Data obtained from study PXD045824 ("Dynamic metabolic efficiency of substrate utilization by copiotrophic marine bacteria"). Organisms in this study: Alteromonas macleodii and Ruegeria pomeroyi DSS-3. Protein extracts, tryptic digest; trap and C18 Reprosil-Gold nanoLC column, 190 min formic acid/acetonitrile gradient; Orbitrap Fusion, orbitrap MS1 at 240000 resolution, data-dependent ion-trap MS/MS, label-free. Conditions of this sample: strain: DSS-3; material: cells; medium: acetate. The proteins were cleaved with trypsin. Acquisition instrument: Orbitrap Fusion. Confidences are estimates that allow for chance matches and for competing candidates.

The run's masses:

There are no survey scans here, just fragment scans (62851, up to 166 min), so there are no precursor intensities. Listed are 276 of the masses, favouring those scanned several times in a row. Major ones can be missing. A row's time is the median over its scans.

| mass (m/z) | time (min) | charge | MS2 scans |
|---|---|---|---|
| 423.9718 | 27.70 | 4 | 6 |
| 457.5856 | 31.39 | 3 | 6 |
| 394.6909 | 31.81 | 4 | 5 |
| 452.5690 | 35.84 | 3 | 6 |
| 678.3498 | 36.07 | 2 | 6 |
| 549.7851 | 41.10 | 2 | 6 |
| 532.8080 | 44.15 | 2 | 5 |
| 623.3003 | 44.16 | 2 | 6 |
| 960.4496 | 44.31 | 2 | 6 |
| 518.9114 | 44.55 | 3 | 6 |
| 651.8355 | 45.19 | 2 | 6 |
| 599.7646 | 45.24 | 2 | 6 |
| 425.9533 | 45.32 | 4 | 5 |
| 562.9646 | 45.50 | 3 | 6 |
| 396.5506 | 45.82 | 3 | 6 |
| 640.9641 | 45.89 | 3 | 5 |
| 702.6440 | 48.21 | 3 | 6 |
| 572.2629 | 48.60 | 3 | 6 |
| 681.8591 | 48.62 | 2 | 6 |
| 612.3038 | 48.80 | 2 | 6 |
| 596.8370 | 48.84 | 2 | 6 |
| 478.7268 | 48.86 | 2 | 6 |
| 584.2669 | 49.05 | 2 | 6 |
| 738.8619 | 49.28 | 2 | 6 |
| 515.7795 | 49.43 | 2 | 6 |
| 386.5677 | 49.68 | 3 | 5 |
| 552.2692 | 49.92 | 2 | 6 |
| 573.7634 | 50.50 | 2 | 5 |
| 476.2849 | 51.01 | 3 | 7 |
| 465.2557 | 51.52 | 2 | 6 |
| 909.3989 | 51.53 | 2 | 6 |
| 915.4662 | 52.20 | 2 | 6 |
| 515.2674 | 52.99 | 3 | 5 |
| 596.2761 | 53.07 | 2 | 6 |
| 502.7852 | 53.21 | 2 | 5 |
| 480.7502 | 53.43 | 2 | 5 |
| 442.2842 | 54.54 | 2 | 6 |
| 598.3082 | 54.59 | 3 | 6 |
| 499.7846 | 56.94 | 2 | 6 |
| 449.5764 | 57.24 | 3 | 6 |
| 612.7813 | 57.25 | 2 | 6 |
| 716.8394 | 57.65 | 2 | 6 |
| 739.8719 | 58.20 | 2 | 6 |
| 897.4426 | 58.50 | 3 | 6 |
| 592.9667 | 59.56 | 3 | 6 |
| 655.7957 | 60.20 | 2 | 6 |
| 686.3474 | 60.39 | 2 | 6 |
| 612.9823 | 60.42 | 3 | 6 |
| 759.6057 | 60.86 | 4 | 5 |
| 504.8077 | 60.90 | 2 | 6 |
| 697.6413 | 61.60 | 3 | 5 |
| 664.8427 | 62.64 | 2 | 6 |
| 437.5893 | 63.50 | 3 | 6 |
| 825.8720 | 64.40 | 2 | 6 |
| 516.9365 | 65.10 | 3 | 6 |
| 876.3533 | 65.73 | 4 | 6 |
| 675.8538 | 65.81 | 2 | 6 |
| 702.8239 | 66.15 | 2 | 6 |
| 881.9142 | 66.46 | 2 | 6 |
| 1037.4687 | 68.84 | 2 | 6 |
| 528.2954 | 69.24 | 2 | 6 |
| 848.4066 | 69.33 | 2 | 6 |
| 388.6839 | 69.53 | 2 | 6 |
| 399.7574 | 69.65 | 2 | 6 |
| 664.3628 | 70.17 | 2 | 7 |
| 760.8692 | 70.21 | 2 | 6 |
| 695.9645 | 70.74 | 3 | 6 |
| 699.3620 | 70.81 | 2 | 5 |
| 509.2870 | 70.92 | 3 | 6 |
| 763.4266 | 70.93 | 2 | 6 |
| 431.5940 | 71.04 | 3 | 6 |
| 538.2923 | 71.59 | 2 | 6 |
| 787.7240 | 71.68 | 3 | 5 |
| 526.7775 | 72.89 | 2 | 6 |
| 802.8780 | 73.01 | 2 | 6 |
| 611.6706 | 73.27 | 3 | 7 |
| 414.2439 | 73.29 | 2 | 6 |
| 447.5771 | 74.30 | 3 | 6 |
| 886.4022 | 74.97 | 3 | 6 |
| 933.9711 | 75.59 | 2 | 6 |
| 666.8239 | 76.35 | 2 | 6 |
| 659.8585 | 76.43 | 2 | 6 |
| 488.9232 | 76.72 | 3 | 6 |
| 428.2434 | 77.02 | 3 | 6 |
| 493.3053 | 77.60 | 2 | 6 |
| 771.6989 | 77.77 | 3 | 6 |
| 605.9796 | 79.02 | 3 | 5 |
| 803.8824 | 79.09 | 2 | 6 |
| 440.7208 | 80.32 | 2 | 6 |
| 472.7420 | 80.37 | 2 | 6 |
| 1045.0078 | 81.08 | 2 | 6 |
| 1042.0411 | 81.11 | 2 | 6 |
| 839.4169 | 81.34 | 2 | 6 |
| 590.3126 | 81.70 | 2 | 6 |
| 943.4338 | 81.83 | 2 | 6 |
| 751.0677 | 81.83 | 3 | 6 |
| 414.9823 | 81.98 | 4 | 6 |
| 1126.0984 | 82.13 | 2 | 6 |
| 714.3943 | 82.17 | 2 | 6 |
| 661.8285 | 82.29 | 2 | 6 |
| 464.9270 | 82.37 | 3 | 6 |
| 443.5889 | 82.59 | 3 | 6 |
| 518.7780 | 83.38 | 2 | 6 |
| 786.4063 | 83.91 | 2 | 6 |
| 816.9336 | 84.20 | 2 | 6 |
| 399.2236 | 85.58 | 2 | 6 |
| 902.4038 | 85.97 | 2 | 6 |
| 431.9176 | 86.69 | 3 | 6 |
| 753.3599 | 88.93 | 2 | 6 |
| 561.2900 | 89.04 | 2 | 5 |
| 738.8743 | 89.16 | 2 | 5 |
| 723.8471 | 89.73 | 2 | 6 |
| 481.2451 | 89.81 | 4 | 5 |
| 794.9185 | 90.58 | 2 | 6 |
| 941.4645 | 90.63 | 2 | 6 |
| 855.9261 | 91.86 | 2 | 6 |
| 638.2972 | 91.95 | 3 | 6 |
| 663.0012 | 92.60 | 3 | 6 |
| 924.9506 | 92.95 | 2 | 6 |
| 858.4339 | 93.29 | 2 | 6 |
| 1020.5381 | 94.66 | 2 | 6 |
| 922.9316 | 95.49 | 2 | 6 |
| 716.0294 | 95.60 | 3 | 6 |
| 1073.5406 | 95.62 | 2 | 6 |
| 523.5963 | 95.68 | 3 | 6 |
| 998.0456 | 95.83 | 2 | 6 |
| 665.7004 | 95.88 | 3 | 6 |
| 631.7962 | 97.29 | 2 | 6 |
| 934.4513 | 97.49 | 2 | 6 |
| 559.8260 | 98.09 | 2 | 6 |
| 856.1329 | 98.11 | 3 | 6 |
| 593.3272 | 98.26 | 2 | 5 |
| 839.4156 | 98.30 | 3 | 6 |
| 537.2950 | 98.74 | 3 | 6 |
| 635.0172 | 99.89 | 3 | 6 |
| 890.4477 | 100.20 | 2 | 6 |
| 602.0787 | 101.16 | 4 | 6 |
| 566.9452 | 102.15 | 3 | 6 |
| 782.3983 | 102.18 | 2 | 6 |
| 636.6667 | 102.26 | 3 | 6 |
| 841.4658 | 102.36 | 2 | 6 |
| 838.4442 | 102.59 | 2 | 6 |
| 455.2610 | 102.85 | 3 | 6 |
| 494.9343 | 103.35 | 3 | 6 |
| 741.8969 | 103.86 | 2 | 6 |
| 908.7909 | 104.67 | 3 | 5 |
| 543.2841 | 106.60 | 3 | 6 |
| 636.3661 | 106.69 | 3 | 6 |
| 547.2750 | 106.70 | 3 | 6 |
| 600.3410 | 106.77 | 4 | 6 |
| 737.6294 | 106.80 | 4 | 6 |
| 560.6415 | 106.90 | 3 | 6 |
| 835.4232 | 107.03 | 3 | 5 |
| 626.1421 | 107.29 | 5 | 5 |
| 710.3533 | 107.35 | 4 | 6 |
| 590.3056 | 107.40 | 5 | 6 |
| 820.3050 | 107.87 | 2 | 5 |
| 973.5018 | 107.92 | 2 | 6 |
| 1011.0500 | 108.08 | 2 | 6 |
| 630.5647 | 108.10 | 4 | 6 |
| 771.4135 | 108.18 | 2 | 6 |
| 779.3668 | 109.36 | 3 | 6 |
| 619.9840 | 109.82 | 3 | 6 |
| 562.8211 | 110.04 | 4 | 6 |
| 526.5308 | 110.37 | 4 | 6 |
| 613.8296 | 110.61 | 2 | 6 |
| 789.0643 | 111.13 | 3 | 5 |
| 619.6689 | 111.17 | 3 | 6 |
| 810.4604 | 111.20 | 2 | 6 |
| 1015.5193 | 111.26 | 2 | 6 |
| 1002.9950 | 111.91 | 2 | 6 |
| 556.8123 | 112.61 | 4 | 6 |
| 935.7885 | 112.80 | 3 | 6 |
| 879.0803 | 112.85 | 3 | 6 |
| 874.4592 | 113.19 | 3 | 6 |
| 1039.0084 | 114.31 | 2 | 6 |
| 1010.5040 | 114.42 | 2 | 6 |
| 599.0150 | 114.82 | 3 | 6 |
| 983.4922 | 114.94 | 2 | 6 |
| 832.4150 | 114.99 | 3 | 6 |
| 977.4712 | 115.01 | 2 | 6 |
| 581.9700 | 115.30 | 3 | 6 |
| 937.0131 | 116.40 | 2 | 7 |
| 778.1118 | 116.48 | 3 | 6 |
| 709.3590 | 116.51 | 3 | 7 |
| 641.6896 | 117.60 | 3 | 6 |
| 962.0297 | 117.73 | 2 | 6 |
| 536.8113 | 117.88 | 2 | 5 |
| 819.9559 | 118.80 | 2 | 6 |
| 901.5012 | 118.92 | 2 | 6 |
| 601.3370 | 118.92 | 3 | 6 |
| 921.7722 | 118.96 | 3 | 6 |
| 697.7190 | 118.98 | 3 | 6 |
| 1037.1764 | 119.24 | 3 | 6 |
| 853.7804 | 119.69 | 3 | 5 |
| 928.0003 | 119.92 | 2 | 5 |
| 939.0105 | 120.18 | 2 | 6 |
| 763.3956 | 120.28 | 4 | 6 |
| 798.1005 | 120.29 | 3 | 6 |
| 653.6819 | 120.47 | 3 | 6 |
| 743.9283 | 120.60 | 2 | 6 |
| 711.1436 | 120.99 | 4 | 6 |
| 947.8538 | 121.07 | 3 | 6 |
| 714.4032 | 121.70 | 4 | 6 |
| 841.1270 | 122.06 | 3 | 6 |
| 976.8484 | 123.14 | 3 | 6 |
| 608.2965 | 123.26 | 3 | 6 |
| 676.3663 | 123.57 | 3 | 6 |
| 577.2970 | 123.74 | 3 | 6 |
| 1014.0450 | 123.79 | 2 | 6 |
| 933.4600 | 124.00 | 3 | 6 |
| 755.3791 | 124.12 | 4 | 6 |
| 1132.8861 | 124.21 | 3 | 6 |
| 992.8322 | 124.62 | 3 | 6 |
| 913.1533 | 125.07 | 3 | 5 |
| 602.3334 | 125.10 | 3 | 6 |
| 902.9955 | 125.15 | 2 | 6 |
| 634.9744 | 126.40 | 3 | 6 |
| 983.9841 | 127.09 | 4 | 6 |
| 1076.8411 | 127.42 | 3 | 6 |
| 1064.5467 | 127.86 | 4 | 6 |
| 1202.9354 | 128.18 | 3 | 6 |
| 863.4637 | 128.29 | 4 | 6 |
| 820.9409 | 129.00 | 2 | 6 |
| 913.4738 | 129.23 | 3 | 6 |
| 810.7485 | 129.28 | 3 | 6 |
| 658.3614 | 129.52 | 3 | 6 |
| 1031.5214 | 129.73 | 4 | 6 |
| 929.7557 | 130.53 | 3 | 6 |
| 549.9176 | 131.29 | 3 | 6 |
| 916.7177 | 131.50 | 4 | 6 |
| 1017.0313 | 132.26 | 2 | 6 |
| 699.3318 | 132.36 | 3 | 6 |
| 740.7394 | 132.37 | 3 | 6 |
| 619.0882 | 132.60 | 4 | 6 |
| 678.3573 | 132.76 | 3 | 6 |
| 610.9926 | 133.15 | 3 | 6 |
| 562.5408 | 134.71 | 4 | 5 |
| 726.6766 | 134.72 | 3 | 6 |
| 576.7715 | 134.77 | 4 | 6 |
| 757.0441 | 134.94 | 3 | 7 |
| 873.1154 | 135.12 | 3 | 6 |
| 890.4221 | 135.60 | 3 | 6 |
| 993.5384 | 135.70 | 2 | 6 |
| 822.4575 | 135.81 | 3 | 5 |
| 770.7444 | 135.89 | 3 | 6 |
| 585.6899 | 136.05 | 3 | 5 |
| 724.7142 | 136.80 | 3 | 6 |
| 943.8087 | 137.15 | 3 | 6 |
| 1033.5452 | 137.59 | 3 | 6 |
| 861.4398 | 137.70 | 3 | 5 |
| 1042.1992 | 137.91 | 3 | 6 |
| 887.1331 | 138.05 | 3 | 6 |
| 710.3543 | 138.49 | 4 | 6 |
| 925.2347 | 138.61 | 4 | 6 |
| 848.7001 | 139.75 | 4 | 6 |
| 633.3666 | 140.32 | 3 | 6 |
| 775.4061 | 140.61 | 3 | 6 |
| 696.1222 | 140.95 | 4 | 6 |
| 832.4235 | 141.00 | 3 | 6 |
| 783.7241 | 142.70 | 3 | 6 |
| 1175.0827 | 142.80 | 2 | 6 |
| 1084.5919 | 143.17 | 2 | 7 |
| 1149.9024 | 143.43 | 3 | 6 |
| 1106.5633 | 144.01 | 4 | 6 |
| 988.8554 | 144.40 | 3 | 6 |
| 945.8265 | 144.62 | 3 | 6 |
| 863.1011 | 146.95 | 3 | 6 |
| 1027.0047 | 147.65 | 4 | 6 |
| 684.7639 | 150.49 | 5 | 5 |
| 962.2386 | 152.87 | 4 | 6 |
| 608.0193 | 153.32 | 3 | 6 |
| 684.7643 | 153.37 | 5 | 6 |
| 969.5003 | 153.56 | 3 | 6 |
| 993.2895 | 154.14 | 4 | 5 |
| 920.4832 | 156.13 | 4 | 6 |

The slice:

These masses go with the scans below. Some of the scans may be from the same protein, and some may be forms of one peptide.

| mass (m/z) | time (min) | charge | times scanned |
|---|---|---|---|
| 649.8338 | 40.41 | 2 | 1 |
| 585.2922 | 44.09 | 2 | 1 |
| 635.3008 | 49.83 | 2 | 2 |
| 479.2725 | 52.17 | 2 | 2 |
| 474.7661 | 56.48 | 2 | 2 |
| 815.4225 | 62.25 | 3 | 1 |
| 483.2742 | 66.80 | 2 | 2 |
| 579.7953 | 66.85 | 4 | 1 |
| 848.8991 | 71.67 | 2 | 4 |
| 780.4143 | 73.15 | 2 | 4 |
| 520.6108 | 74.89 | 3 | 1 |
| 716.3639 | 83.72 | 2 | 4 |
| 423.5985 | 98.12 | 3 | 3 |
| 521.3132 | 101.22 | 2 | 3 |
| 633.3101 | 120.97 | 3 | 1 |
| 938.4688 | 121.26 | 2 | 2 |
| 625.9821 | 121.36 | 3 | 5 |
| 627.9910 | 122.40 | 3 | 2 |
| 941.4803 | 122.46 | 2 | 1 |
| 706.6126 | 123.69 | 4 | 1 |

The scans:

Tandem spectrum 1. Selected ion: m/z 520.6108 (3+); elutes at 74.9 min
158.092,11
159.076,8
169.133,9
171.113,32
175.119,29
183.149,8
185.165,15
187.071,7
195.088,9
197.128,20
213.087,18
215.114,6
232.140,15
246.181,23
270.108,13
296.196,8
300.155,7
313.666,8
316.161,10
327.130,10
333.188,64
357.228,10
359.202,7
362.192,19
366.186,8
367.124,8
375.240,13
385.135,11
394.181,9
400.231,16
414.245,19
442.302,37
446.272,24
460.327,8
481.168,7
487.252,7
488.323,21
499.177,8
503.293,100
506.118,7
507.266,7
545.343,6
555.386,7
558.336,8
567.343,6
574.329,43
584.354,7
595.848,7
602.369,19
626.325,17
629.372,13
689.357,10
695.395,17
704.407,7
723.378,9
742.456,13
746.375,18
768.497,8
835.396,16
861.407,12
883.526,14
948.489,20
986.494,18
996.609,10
Putative IDs:
  KFVIGGPDGDAGLTGR (prob. 0.99)
Assigned peaks:
ion	m/z
y5+	503.29
y3+	333.19
y6+	574.33
internal IG	171.11
y1+	175.12
y4+	446.27
b4+	488.32
b6+	602.37
internal PD	213.09
b10+	986.49
y8+	746.38
y2+	232.14
b3+	375.24
internal GPD	270.11
y9+	861.41
internal PDGD	385.14
y1-NH3+	158.09
y7+	689.36
y3-NH3+	316.16
b3-H2O+	357.23
internal GGPD	327.13
internal TG	159.08
a4+	460.33
b6-H2O+	584.35
internal DA	187.07
b5+	545.34
y2-NH3+	215.11

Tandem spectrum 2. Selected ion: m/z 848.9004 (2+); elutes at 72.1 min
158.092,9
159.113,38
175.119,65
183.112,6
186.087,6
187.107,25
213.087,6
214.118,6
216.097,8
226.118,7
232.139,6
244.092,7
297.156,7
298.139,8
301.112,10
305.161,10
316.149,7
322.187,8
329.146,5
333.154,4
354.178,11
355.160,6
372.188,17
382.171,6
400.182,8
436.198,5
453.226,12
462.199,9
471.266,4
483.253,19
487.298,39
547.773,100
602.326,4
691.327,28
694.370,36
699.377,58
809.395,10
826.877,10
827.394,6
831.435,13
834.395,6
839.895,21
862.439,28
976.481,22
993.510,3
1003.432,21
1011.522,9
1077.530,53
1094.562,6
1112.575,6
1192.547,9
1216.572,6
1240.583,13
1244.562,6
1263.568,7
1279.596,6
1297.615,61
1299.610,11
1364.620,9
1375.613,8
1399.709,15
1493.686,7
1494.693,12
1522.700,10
Putative IDs:
  SVETADERDQLMFR (prob. 0.99)
Assigned peaks:
ion	m/z
y8++	547.77
y1+	175.12
a2+	159.11
y5+	694.37
y11++	691.33
b2+	187.11
b9+	1003.43
prec-H2O++	839.90
y7++	483.25
y3+	453.23
y2-NH3+	305.16
y6+	809.40
y11-NH3+	1364.62
y1-NH3+	158.09
y9-NH3+	1192.55
internal DQ-CO	216.10
y2+	322.19
b3-H2O+	298.14
b12+	1375.61
b3+	316.15
internal DQ	244.09
y10-NH3+	1263.57
b11+	1244.56
a11+	1216.57
y3-NH3+	436.20

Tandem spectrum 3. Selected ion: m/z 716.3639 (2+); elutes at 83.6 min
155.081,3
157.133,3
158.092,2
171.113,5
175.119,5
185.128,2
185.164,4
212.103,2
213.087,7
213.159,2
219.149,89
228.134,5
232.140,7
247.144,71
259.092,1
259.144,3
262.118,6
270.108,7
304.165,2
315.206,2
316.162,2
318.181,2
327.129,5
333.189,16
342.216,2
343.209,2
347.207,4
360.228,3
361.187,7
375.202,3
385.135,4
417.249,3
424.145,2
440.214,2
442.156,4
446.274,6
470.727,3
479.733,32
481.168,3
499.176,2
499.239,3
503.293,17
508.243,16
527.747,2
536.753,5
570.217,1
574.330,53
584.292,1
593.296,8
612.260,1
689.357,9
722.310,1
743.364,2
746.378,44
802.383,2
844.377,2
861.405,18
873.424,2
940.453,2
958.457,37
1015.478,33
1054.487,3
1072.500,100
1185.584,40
Relative to scan 1, the neutral mass is about 128.10 Da lighter. The peaks in common include scan 1's y2+, y3+, y4+, y5+, y6+, y7+, y8+ and y9+. Shifted by that mass: that scan's b3+ to 247.14 (b2+ here), b4+ to 360.23 (b3+ here), b5+ to 417.25 (b4+ here).
Putative IDs:
  FVIGGPDGDAGLTGR (prob. 0.99)
Assigned peaks:
ion	m/z
y12+	1072.50
a2+	219.15
b2+	247.14
y6+	574.33
y8+	746.38
y13+	1185.58
y10+	958.46
y11+	1015.48
y10++	479.73
y9+	861.41
y5+	503.29
y3+	333.19
y11++	508.24
y7+	689.36
y13++	593.30
internal GPD	270.11
internal PD	213.09
y2+	232.14
y4+	446.27
y1+	175.12
internal GGPD	327.13
internal IGG	228.13
y12++	536.75
internal IG	171.11
internal VI-CO	185.16
internal PDGD	385.14
y12-H2O+	1054.49
y10-H2O++	470.73
y11-H2O++	499.24
b4+	417.25
internal GP	155.08
b3+	360.23
y3-NH3+	316.16
internal VI	213.16
internal GGP	212.10
y12-H2O++	527.75
b3-H2O+	342.22
y10-H2O+	940.45
y1-NH3+	158.09
y9-NH3+	844.38
y13-H2O++	584.29

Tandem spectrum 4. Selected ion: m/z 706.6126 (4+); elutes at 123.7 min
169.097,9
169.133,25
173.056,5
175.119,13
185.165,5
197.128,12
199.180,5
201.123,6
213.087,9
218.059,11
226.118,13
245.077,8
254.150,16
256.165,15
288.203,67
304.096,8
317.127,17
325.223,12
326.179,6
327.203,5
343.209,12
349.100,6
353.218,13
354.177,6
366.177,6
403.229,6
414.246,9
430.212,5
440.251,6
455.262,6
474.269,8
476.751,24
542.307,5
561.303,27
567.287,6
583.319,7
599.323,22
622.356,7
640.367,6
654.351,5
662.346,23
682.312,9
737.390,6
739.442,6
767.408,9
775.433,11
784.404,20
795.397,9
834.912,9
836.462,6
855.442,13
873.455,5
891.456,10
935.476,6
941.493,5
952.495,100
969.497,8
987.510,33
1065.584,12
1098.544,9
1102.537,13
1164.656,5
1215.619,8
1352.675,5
Putative IDs:
  DGMPVGVSSLVLSTQHLDPDLTSADIR (prob. 0.99)
Assigned peaks:
ion	m/z
y2+	288.20
y9+	987.51
y5+	561.30
y6+	662.35
internal PVG	254.15
y1+	175.12
y10+	1102.54
internal PVGV	353.22
y7+	775.43
y16++	891.46
y15++	834.91
y9-H2O+	969.50
y4+	474.27
b3+	304.10
y11+	1215.62
y3+	403.23
internal PVGVS	440.25
internal HLD	366.18
b2+	173.06
y12+	1352.68
Looks chimeric with: AALAGAGAATVDEVLMGC(cam)VLPAGQGQAPAR (4+), giving b3+ 256.17, b4+ 327.20, y3+ 343.21, y4+ 414.25, b6+ 455.26, y5+ 542.31, b8+ 583.32, y6+ 599.32, y8+ 784.40, y9+ 855.44, y10+ 952.50, y11+ 1065.58, b13+ 1098.54

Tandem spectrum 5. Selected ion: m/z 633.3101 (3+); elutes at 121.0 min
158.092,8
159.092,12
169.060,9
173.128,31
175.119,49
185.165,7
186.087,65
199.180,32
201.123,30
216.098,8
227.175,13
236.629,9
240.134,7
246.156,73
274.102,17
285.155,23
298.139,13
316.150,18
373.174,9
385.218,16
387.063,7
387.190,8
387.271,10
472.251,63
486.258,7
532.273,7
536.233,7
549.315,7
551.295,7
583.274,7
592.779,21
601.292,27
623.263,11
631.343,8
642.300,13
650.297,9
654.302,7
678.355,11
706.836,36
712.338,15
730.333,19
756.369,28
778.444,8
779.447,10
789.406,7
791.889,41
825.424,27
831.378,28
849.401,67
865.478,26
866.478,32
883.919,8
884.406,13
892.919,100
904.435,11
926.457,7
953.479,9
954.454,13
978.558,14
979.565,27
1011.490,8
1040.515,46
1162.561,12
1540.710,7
Putative IDs:
  ISDAVLDAFLTEEPEAR with a sodium ion in place of a proton (+21.982 Da) (unlocalised) (prob. 0.90)
Assigned peaks:
ion	m/z
y16++	892.92
y2+	246.16
y15++	849.40
y4+	472.25
y1+	175.12
y14++	791.89
y12++	706.84
a2+	173.13
b2+	201.12
y13++	756.37
y7+	831.38
y5+	601.29
y6+	730.33
b3+	316.15
internal SDA	274.10
b9+	954.45
y16-NH3++	884.41
b3-H2O+	298.14
y10+	1162.56
y11++	650.30
y4++	236.63
internal SDAV	373.17
b4+	387.19
y1-NH3+	158.09
y16-H2O++	883.92
y8-H2O+	926.46
b5+	486.26

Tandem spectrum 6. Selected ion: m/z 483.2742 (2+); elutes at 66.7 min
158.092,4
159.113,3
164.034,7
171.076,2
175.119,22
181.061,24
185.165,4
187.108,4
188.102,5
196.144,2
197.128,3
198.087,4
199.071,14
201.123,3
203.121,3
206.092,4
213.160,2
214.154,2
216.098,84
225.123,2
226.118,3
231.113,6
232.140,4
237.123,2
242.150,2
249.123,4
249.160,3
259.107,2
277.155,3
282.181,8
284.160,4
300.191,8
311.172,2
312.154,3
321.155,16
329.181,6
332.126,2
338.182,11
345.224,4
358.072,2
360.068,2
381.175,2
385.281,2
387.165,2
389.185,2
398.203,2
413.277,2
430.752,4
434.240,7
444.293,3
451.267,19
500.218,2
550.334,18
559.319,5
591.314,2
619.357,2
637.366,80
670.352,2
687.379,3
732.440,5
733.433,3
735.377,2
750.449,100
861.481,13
Putative IDs:
  SQLSVIYR (prob. 0.99)
Assigned peaks:
ion	m/z
y6+	750.45
b2+	216.10
y5+	637.37
y1+	175.12
y3+	451.27
y4+	550.33
y2-NH3+	321.16
b2-NH3+	199.07
y7-NH3+	861.48
y2+	338.18
internal LSV	300.19
internal LSV-H2O	282.18
y3-NH3+	434.24
b3+	329.18
a2+	188.10
y6-H2O+	732.44
y1-NH3+	158.09
b2-H2O+	198.09
internal VI-CO	185.17
y7-H2O++	430.75
internal SV	187.11
internal IY-CO	249.16
internal LS	201.12
b3-NH3+	312.15
internal IY	277.16
internal SV-CO	159.11
b4-H2O+	398.20
y5-H2O+	619.36
b3-H2O+	311.17
internal LSVI	413.28
internal VI	213.16
internal QL	242.15
internal QL-CO	214.15

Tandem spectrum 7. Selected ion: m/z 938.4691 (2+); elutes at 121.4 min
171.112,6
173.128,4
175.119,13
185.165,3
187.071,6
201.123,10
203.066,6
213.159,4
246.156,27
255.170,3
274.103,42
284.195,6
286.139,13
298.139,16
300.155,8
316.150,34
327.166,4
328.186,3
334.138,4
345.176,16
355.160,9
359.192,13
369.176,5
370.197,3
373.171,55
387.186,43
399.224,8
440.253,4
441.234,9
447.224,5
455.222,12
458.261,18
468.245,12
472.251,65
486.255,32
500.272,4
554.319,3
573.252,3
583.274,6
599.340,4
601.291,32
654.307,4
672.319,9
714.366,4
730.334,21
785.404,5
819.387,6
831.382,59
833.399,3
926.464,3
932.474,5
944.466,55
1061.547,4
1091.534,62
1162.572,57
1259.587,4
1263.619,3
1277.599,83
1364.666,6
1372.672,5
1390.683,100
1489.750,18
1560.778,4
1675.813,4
Compared with scan 5, the neutral mass is about 21.98 Da lighter. The peaks in common include that scan's b5+, y1+, y2+, y4+, y5+, y6+, y7+ and y10+. Moved by the same mass: that scan's b9+ to 932.47.
Putative IDs:
  ISDAVLDAFLTEEPEAR (prob. 0.99)
Assigned peaks:
ion	m/z
y12+	1390.68
y11+	1277.60
y4+	472.25
y9+	1091.53
y7+	831.38
y10+	1162.57
y8+	944.47
internal SDAV	373.17
b4+	387.19
internal SDA	274.10
b3+	316.15
b5+	486.26
y5+	601.29
y2+	246.16
y6+	730.33
y13+	1489.75
a5+	458.26
b3-H2O+	298.14
a4+	359.19
y1+	175.12
y4-NH3+	455.22
b5-H2O+	468.25
b2+	201.12
internal DAVL	399.22
internal LDA	300.16
internal DA	187.07
internal SD	203.07
internal AVL	284.20
y12-H2O+	1372.67
internal LDAF	447.22
b8+	785.40
b9+	932.47
b4-H2O+	369.18
internal DAF	334.14
b6+	599.34
y11-H2O+	1259.59
b7+	714.37
internal VL	213.16
a2+	173.13
y15+	1675.81
y14+	1560.78
internal VL-CO	185.17
internal VLD	328.19
y8-H2O+	926.46
Looks chimeric with: VADNITAMSDGNLTVDLK (2+), giving b2+ 171.11, b3+ 286.14, y10+ 1061.55, y12+ 1263.62, y13+ 1364.67

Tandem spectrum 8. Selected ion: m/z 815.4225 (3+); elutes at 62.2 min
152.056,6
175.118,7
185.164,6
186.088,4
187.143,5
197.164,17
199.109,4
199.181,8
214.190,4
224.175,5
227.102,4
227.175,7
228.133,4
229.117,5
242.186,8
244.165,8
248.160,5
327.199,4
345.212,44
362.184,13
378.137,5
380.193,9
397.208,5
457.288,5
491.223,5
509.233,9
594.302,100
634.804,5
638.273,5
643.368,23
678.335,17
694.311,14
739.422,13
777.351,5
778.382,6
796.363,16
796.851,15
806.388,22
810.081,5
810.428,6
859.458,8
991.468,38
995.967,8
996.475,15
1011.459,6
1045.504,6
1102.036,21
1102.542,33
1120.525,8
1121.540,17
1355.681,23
Putative IDs:
  KIIVDTYGGAAPHGGGAFSGKDPTK (prob. 0.90)
Assigned peaks:
ion	m/z
y3+	345.21
y23++ M+1	1102.54
y14+	1355.68
y18++	806.39
y23++	1102.04
y12+	1121.54
y14++	678.34
y21++ M+1	996.48
b2+	242.19
y21++	995.97
y22++	1045.50
b2-H2O+	224.18
y2+	248.16
internal GGA	186.09
y3-H2O+	327.20
a2+	214.19

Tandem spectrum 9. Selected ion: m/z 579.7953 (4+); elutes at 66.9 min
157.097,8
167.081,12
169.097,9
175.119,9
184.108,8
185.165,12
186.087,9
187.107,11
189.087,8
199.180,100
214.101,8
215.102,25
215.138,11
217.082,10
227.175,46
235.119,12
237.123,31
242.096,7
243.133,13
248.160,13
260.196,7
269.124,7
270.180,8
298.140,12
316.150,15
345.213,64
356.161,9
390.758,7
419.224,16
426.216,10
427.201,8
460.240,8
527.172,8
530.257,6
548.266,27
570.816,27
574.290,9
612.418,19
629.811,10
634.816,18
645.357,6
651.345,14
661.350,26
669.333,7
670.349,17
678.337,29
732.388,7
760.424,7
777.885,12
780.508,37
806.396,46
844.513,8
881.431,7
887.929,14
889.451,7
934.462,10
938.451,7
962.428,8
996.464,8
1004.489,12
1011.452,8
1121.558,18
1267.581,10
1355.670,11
Compared with scan 8, the neutral mass is about 128.09 Da lighter. Shared peaks include that scan's y2+, y3+, y12+, y14+, y14++ and y18++.
Putative IDs:
  IIVDTYGGAAPHGGGAFSGKDPTK (prob. 0.99)
Assigned peaks:
ion	m/z
a2+	199.18
y3+	345.21
b2+	227.18
y18++	806.40
y14++	678.34
internal VD	215.10
y12+	1121.56
internal VDT	316.15
y19++	887.93
y2+	248.16
internal PH	235.12
y17++	777.89
internal VDT-H2O	298.14
internal VD-CO	187.11
y14+	1355.67
y13++	629.81
internal DT	217.08
internal GGA	186.09
internal AP	169.10
internal DT-CO	189.09
y4+	460.24
y14-H2O++	669.33
y7+	732.39
y20++	938.45
y6+	645.36
Looks chimeric with: QMLAYKDEVIEGNTK (3+), giving y4+ 419.22, y5+ 548.27, y6+ 661.35, y7+ 760.42, y9+ 1004.49

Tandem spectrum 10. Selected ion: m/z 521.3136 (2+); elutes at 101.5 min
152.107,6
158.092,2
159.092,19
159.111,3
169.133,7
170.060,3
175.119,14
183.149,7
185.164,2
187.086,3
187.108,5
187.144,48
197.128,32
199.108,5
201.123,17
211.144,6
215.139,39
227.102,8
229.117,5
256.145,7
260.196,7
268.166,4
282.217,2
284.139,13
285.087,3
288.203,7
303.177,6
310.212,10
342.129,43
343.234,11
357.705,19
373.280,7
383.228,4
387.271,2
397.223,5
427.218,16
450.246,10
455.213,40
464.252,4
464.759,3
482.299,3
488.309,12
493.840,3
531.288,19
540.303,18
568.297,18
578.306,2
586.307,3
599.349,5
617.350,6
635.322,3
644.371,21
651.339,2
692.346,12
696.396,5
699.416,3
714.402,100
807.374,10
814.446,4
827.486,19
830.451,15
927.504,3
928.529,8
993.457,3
Putative IDs:
  LTIPEDLLK (prob. 0.99)
Assigned peaks:
ion	m/z
y6+	714.40
a2+	187.14
internal PED	342.13
internal IPED	455.21
b2+	215.14
b2-H2O+	197.13
y6++	357.71
y7+	827.49
internal PEDLL	568.30
internal DL-CO	201.12
y4+	488.31
b3-H2O+	310.21
y8+	928.53
internal PE	227.10
y3+	373.28
internal IP-CO	183.15
y2+	260.20
y5+	617.35
internal IP	211.14
internal DL	229.12
y6-H2O+	696.40
internal PE-CO	199.11
b6-H2O+	651.34
Looks chimeric with: TLVSVAWDGGQFGAR (3+), giving y1+ 175.12, y3+ 303.18, y4+ 450.25, y5+ 578.31, y6+ 635.32, y7+ 692.35, y8+ 807.37, y9+ 993.46

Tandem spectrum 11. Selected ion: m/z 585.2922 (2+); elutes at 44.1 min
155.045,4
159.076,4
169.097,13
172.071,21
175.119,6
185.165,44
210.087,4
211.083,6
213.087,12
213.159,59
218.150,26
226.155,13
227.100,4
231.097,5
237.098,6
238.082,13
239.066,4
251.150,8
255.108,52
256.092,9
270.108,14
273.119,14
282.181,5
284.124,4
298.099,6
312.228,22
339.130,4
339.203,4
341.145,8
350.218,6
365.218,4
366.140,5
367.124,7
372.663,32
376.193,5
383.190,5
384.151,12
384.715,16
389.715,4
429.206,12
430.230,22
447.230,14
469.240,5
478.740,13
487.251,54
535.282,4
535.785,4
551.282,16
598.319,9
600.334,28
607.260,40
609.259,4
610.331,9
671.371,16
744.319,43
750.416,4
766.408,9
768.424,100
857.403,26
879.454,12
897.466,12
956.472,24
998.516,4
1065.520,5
Putative IDs:
  NGTEPALGPDAK (prob. 0.99)
Assigned peaks:
ion	m/z
y8+	768.42
y5+	487.25
b3-H2O+	255.11
y6+	600.33
y2+	218.15
y4+	430.23
b2+	172.07
y7+	671.37
internal PALGPD	551.28
y8++	384.72
b3+	273.12
internal GPD	270.11
internal PA	169.10
internal PD	213.09
b4-H2O+	384.15
y9+	897.47
y9-H2O+	879.45
b3-NH3+	256.09
internal GPDA	341.15
internal LGPD	383.19
y5-H2O+	469.24
internal TE	231.10
internal PAL	282.18
y10+	998.52
b2-NH3+	155.05
y8-H2O+	750.42
internal PDA	284.12
internal GT	159.08
internal EP	227.10
internal PALG	339.20

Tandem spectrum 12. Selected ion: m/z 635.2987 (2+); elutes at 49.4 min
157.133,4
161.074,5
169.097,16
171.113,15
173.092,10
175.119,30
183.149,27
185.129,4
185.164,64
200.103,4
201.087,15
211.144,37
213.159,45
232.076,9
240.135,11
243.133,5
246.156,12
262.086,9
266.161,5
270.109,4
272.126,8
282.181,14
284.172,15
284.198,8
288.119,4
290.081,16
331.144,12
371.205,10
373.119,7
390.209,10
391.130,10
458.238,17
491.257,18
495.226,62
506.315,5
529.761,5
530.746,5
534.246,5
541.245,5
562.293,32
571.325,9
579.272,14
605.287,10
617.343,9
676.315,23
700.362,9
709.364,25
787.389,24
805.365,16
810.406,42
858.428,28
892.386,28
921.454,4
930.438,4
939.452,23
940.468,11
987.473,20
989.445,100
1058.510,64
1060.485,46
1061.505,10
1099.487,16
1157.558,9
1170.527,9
Putative IDs:
  VAC(cam)ETFATTNR (prob. 0.99)
Assigned peaks:
ion	m/z
y7+	810.41
y5+	562.29
y1+	175.12
y6+	709.36
y8+	939.45
y4+	491.26
y9+	1099.49
b2+	171.11
b3+	331.14
internal C(cam)ET	391.13
y3+	390.21
y10+	1170.53
internal C(cam)ET-H2O	373.12
y9-H2O++	541.25
Looks chimeric with: VLAEASEISSHK (2+), giving b2+ 213.16, y2+ 284.17, b3+ 284.20, y3+ 371.21, y4+ 458.24, y6+ 700.36, y7+ 787.39, y8+ 858.43, y9+ 987.47, y10+ 1058.51

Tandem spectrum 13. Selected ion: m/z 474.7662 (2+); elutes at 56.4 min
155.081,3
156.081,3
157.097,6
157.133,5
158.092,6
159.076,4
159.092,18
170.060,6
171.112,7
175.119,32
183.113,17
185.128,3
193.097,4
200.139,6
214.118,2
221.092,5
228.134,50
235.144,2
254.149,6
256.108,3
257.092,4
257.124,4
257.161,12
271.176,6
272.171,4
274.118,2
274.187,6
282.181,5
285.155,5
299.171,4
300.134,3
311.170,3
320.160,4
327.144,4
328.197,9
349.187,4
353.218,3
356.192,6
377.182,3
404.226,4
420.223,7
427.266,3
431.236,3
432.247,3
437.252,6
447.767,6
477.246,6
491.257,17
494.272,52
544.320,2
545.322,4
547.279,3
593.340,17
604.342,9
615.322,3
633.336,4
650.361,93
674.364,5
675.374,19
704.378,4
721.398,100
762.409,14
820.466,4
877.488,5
Putative IDs:
  AGVAGVGYVR (prob. 0.99)
Assigned peaks:
ion	m/z
y7+	721.40
y6+	650.36
y4+	494.27
b3+	228.13
y1+	175.12
y5+	593.34
y2-NH3+	257.16
a5+	328.20
internal VA	171.11
y3-NH3+	420.22
y2+	274.19
a3+	200.14
y3+	437.25
y1-NH3+	158.09
a4+	271.18
internal GV	157.10
b5+	356.19
y4-NH3+	477.25
internal GVAG	285.16
internal GY	221.09
y9+	877.49
b4+	299.17
y6-NH3+	633.34
internal VGY	320.16
internal GY-CO	193.10
y8+	820.47
y7-NH3+	704.38
internal GVGY	377.18
internal GVG	214.12

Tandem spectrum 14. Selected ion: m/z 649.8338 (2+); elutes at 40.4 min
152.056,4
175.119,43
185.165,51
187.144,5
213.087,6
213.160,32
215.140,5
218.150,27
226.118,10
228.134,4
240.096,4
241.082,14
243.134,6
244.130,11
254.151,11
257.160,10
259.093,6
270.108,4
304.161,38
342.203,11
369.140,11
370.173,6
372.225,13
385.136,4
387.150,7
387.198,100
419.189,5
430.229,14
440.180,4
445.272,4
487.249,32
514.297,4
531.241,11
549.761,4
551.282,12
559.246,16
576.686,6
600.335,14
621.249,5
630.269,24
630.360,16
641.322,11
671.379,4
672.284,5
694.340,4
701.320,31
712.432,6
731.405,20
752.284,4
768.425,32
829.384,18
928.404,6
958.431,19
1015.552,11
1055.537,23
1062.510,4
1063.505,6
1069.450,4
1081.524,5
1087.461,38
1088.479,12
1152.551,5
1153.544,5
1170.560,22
Compared with scan 11, this peptide measures about 129.08 Da heavier. Recurring here: scan 11's y2+, y4+, y5+, y6+, y7+ and y8+.
Putative IDs:
  KN(deam)GTEPALGPDAK (prob. 0.99)
Assigned peaks:
ion	m/z
y8+	768.43
y5+	487.25
y2+	218.15
y11+	1055.54
y12+	1170.56
y4+	430.23
y6+	600.34
internal PALGPD	551.28
b2+	244.13
b5+	531.24
prec-NH3++	641.32
b2-H2O+	226.12
b11-H2O+	1063.51
b11+	1081.52
y12-NH3+	1153.54
b12+	1152.55
y7+	671.38
internal GPD	270.11

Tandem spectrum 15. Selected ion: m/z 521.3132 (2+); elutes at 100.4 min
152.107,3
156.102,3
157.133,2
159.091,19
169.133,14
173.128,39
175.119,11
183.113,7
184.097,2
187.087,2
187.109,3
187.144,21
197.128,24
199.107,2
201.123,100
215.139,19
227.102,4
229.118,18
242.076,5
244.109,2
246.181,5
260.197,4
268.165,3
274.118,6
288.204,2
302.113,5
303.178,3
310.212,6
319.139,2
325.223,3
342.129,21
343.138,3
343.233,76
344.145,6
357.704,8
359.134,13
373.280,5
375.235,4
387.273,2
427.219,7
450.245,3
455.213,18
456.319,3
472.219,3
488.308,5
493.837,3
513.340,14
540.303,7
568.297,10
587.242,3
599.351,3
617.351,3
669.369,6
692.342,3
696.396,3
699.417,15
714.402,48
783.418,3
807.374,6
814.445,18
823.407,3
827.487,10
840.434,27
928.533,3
The same precursor as scan 10. The peaks in common include that scan's y2+, y3+, y4+, y5+, y6+, y6++, y7+ and y8+.
Putative IDs:
  LTIPEDLLK (prob. 0.99)
Assigned peaks:
ion	m/z
y6+	714.40
b2-H2O+	197.13
internal PED	342.13
a2+	187.14
b2+	215.14
internal IPED	455.21
internal PEDLL	568.30
y7+	827.49
y6++	357.70
b3-H2O+	310.21
y3+	373.28
y4+	488.31
y2+	260.20
y6-H2O+	696.40
y8+	928.53
y5+	617.35
Looks chimeric with: DLDWGIPVK (2+), giving b2+ 229.12, y2+ 246.18, y3+ 343.23, b3+ 344.15, y4+ 456.32, y5+ 513.34, b5+ 587.24, y6+ 699.42, y7+ 814.45

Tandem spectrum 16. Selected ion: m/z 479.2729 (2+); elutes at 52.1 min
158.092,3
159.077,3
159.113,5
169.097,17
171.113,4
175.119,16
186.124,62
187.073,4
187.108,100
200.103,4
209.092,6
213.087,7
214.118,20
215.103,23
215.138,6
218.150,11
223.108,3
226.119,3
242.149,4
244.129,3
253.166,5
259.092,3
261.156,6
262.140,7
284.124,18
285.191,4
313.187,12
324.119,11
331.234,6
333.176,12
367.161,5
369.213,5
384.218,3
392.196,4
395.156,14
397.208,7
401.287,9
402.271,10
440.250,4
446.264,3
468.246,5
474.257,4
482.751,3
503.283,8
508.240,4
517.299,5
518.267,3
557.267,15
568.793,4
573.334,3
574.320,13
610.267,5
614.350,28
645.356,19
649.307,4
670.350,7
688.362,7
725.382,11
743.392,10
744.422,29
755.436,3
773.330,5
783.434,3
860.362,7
Putative IDs:
  NVVAAGLADK (prob. 0.99)
Assigned peaks:
ion	m/z
a2+	186.12
y8+	744.42
b2+	214.12
y7+	645.36
y6+	574.32
y3+	333.18
b3+	313.19
y5+	503.28
y2+	262.14
a3+	285.19
internal VAA	242.15
internal AAG	200.10
y4+	446.26
y2-H2O+	244.13
Looks chimeric with: DVEPDALAK (2+), giving b2+ 215.10, y2+ 218.15, y3+ 331.23, y4+ 402.27, y5+ 517.30, y6+ 614.35, y7+ 743.39

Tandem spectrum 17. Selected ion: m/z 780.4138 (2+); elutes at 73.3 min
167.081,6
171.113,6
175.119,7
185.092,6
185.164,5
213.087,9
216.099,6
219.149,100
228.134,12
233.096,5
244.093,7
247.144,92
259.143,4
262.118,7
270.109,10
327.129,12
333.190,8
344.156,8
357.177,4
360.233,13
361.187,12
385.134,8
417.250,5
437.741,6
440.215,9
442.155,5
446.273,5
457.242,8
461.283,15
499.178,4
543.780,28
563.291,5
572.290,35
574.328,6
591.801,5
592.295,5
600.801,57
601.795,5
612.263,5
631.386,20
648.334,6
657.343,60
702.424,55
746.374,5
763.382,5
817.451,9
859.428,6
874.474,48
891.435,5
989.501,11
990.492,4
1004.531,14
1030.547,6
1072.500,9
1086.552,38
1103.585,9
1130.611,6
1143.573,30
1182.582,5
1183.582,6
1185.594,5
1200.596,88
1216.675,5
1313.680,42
Relative to scan 3, the neutral mass is about 128.10 Da heavier. Recurring here: that scan's b2+ and b4+. Shifted by that mass: that scan's y3+ to 461.28 (y4+ here), y5+ to 631.39 (y6+ here), y6+ to 702.42 (y7+ here), y7+ to 817.45 (y8+ here), y8+ to 874.47 (y9+ here).
Putative IDs:
  FVIGGPDGDAGLTGRK (prob. 0.99)
Assigned peaks:
ion	m/z
a2+	219.15
b2+	247.14
b13+	1200.60
y14++	657.34
y13++	600.80
y7+	702.42
y9+	874.47
y14+	1313.68
y11+	1086.55
y12++	572.29
y12+	1143.57
y11++	543.78
y6+	631.39
y4+	461.28
internal GGPD	327.13
internal IGG	228.13
y10+	989.50
internal GPD	270.11
y8+	817.45
internal PD	213.09
internal PDGD	385.13
internal GDA	244.09
y9++	437.74
b13-H2O+ M+1	1183.58
y14-H2O++	648.33
internal IG	171.11
internal PD-CO	185.09
y13-H2O++	591.80
b13-H2O+	1182.58
b4+	417.25
internal DAGL	357.18
Looks chimeric with: NTQLVLQEETGVTK (2+), giving b2+ 216.10, b3+ 344.16, b4+ 457.24, y7+ 763.38, y8+ 891.44, y9+ 1004.53, y11+ 1216.68

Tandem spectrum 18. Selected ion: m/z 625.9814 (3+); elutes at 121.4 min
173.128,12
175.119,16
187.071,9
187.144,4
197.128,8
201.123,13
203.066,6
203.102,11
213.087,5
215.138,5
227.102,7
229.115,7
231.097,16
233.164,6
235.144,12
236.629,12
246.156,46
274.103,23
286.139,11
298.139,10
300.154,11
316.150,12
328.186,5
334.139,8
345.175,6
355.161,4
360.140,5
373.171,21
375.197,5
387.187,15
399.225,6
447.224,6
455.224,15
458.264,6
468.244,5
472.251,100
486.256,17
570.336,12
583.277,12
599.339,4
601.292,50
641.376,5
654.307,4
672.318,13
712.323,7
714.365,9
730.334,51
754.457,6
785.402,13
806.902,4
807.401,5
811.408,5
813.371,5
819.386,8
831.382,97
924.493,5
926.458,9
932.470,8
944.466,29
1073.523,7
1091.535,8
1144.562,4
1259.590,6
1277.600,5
The same neutral mass as scan 7, at another charge and at about the same time. Recurring here: scan 7's y2+, y4+, y5+, y6+, y7+, y8+, y9+ and y11+.
Putative IDs:
  ISDAVLDAFLTEEPEAR (prob. 0.99)
Assigned peaks:
ion	m/z
y4+	472.25
y7+	831.38
y6+	730.33
y5+	601.29
y2+	246.16
y8+	944.47
internal SDA	274.10
internal SDAV	373.17
b5+	486.26
y1+	175.12
internal TE	231.10
b4+	387.19
y4-NH3+	455.22
b8+	785.40
b2+	201.12
b3+	316.15
a2+	173.13
y5-H2O+	583.28
y4++	236.63
internal TE-CO	203.10
internal LDA	300.15
internal DAV	286.14
b3-H2O+	298.14
b7+	714.37
y8-H2O+	926.46
internal DA	187.07
y9+	1091.54
internal DAF	334.14
b9+	932.47
internal LT-H2O	197.13
y6-H2O+	712.32
internal EP	227.10
y9-H2O+	1073.52
internal DAVL	399.23
internal LDAF	447.22
y11-H2O+	1259.59
internal SD	203.07
y11+	1277.60
y3+	375.20
internal LT	215.14
y7-H2O+	813.37
internal TE-H2O	213.09
internal VLD	328.19
b5-H2O+	468.24
internal TEE	360.14
b6+	599.34
internal LT-CO	187.14
y10-H2O+	1144.56
Looks chimeric with: NLFAHDIIPVIAPLGAGR (3+), giving y6+ 570.34, y7+ 641.38, y8+ 754.46, b7+ 811.41, b8+ 924.49

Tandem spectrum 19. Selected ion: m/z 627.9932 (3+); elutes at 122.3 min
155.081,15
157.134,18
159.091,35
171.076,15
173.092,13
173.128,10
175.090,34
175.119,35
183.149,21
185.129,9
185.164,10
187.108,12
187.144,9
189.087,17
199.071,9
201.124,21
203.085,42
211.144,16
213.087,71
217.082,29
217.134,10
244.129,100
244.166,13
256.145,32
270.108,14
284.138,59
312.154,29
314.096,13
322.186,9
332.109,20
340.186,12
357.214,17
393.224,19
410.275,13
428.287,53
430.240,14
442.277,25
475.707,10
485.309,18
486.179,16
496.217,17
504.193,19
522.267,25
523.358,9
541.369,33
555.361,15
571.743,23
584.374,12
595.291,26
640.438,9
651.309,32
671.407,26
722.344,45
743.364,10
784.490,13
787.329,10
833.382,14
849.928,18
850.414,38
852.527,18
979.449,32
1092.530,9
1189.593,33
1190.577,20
Putative IDs:
  TDDTAPWPDVLSVKLPQ (prob. 0.99)
Assigned peaks:
ion	m/z
y2+	244.13
internal LSVK	428.29
imm W	159.09
internal PDV	312.15
b2+	217.08
y6+	671.41
internal PWPDV	595.29
y8++	442.28
b3+	332.11
b5+	504.19
y4+	485.31
y3+	357.21
internal PWPD	496.22
a2+	189.09
b5-H2O+	486.18
b3-H2O+	314.10
y7+	784.49
y5+	584.37
y3-NH3+	340.19
b7+	787.33
b2-H2O+	199.07
Looks chimeric with: AMISGSFPLEQAEEAFR (3+), giving y1+ 175.12, b2+ 203.09, y2+ 322.19, y3+ 393.22, y4+ 522.27, y5+ 651.31, y6+ 722.34, y8+ 979.45, y9+ 1092.53

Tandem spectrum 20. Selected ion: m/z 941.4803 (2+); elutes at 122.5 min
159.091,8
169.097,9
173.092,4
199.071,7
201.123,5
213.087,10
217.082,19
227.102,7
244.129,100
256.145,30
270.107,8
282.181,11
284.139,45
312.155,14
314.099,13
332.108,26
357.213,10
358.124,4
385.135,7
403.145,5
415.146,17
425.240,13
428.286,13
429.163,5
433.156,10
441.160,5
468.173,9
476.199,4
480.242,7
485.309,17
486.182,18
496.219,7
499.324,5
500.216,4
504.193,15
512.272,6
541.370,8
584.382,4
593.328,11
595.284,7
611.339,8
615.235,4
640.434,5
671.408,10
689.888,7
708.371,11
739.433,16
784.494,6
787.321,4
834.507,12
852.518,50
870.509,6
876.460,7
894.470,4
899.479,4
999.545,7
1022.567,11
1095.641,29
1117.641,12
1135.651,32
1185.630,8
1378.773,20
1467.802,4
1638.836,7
Same neutral mass as scan 19, at another charge and at about the same time. Shared peaks include that scan's b5+, b7+, y2+, y3+, y4+, y5+, y6+ and y7+.
Putative IDs:
  TDDTAPWPDVLSVKLPQ (prob. 0.99)
Assigned peaks:
ion	m/z
y2+	244.13
internal PW	284.14
internal PW-CO	256.15
y10+	1095.64
b3+	332.11
y12+	1378.77
b2+	217.08
b5-H2O+	486.18
b4-H2O+	415.15
y4+	485.31
b5+	504.19
internal PDV	312.16
internal LSVK	428.29
internal PDVL	425.24
b3-H2O+	314.10
internal PWPDVL	708.37
b4+	433.16
internal PD	213.09
y6+	671.41
y3+	357.21
internal AP	169.10
internal PDVLSV	611.34
imm W	159.09
b2-H2O+	199.07
internal PWPD	496.22
y12++	689.89
y2-NH3+	227.10
internal PWPDV	595.28
b15+	1638.84
y7+	784.49
internal DDTA	403.15
y5+	584.38
a5+	476.20
internal TA	173.09
b7+	787.32
Looks chimeric with: LSVDPALWEGLSNPAALK (2+), giving b2+ 201.12, y5+ 499.32, b5+ 512.27, y9+ 870.51, y10+ 999.55, y11+ 1185.63

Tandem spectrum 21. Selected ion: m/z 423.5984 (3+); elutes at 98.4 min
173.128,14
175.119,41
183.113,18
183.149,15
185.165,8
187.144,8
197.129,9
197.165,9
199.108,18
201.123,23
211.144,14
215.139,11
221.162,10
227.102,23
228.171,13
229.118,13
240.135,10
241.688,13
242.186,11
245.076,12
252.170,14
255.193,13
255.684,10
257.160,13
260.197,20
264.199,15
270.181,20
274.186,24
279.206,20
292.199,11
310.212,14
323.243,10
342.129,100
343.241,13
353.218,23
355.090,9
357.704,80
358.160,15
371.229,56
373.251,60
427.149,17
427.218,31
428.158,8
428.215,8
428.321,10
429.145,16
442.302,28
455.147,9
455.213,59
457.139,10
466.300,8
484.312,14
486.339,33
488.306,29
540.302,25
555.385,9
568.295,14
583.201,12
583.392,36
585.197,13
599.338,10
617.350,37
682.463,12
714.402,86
Against scan 10, this peptide measures about 227.16 Da heavier. Shared peaks include scan 10's y2+, y4+, y5+, y6+ and y6++. Shifted by that mass: scan 10's b2+ to 442.30 (b4+ here).
Putative IDs:
  VKLTIPEDLLK (prob. 0.99)
Assigned peaks:
ion	m/z
internal PED	342.13
y6+	714.40
y6++	357.70
internal IPED	455.21
y5+	617.35
y4+	488.31
b4+	442.30
y2+	260.20
internal EDL	358.16
b2-NH3+	211.14
internal PEDLL	568.30
b2+	228.17
y2-H2O+	242.19
b3-H2O+	323.24
y5-H2O+	599.34
b5+	555.39
y3++	187.14

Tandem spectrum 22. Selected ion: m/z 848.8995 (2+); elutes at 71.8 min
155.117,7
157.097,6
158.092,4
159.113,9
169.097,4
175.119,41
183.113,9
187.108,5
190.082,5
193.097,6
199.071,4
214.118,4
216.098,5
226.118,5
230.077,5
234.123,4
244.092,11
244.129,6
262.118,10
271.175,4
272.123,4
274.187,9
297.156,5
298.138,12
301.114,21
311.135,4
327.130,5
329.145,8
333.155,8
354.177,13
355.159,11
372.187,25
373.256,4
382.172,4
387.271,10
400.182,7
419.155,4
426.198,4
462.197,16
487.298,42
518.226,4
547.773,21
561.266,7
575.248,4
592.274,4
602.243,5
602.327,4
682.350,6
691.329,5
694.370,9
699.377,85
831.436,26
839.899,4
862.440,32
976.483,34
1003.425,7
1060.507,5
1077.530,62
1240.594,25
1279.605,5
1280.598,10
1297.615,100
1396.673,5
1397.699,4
Same precursor as scan 2 and at about the same time. Recurring here: scan 2's b2+, b9+, y1+, y5+, y8++ and y11++.
Putative IDs:
  SVETADERDQLMFR (prob. 0.90)
Assigned peaks:
ion	m/z
y1+	175.12
y8++	547.77
b3-H2O+	298.14
y10+	1280.60
y5+	694.37
a2+	159.11
b9+	1003.43
y11++	691.33
b2+	187.11
prec-H2O++	839.90
y1-NH3+	158.09
b2-H2O+	169.10

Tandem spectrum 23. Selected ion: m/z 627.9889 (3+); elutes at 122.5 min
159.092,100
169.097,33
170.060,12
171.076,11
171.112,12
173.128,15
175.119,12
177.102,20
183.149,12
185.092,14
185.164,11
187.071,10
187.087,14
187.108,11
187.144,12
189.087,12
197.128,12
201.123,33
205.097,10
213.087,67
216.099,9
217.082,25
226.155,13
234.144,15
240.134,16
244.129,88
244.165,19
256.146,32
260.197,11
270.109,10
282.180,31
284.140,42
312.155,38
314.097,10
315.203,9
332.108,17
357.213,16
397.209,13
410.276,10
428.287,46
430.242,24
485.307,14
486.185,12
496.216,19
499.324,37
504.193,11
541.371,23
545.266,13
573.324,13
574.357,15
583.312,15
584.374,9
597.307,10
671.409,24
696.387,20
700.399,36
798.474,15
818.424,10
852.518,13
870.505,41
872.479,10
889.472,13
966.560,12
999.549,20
The same neutral mass as scan 20, at another charge and at about the same time. Recurring here: scan 20's b2+, b3+, b5+, y2+, y3+, y4+, y5+ and y6+.
Putative IDs:
  TDDTAPWPDVLSVKLPQ (prob. 0.99)
Assigned peaks:
ion	m/z
imm W	159.09
y2+	244.13
internal LSVK	428.29
internal PDV	312.16
b2+	217.08
y6+	671.41
internal PWPD	496.22
b3+	332.11
y3+	357.21
y4+	485.31
a2+	189.09
b5-H2O+	486.19
b5+	504.19
b3-H2O+	314.10
y5+	584.37
internal SVK	315.20
Looks chimeric with: LSVDPALWEGLSNPAALK (3+), giving b2+ 201.12, y2+ 260.20, y5+ 499.32, b6+ 583.31, y7+ 700.40, y9+ 870.51, y10+ 999.55

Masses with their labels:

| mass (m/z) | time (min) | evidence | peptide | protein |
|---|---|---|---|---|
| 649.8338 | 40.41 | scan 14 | KN(deam)GTEPALGPDAK | metK |
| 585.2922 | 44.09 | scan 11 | NGTEPALGPDAK | metK |
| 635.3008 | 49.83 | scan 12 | VAC(cam)ETFATTNR | metK |
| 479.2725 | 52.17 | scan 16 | NVVAAGLADK | metK |
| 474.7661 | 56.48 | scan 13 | AGVAGVGYVR | Multidrug resistance protein MdtA-like barrel-sandwich hybrid domain-containing protein (Q5LWQ4) |
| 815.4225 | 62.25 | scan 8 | KIIVDTYGGAAPHGGGAFSGKDPTK | metK |
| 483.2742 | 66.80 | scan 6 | SQLSVIYR | metK |
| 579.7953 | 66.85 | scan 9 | IIVDTYGGAAPHGGGAFSGKDPTK | metK |
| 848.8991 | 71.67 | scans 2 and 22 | SVETADERDQLMFR | Multidrug resistance protein MdtA-like barrel-sandwich hybrid domain-containing protein (Q5LWQ4) |
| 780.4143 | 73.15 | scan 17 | FVIGGPDGDAGLTGRK | metK |
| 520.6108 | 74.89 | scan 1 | KFVIGGPDGDAGLTGR | metK |
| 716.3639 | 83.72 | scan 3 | FVIGGPDGDAGLTGR | metK |
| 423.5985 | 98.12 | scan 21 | VKLTIPEDLLK | Multidrug resistance protein MdtA-like barrel-sandwich hybrid domain-containing protein (Q5LWQ4) |
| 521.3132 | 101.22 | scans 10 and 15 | LTIPEDLLK | Multidrug resistance protein MdtA-like barrel-sandwich hybrid domain-containing protein (Q5LWQ4) |
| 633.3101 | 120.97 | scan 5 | ISDAVLDAFLTEEPEAR with a sodium ion in place of a proton (+21.982 Da) (unlocalised) | metK |
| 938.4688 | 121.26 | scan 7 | ISDAVLDAFLTEEPEAR | metK |
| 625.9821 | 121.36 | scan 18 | ISDAVLDAFLTEEPEAR | metK |
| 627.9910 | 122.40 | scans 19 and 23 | TDDTAPWPDVLSVKLPQ | Multidrug resistance protein MdtA-like barrel-sandwich hybrid domain-containing protein (Q5LWQ4) |
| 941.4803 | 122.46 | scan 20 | TDDTAPWPDVLSVKLPQ | Multidrug resistance protein MdtA-like barrel-sandwich hybrid domain-containing protein (Q5LWQ4) |
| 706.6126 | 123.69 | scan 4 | DGMPVGVSSLVLSTQHLDPDLTSADIR | metK |

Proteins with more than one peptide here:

- Scans 1, 3, 4, 5, 6, 7, 8, 9, 11, 12, 14, 16, 17 and 18: 12 peptides of S-adenosylmethionine synthase (metK, Q5LLL2). These scans cover residues 25-52, 161-208, 237-277 and 292-301 of its 393 residues.
- Scans 2, 10, 13, 15, 19, 20, 21, 22 and 23: 5 peptides of Multidrug resistance protein MdtA-like barrel-sandwich hybrid domain-containing protein (SPO0111, Q5LWQ4). These scans cover residues 296-320 and 328-354 of its 354 residues.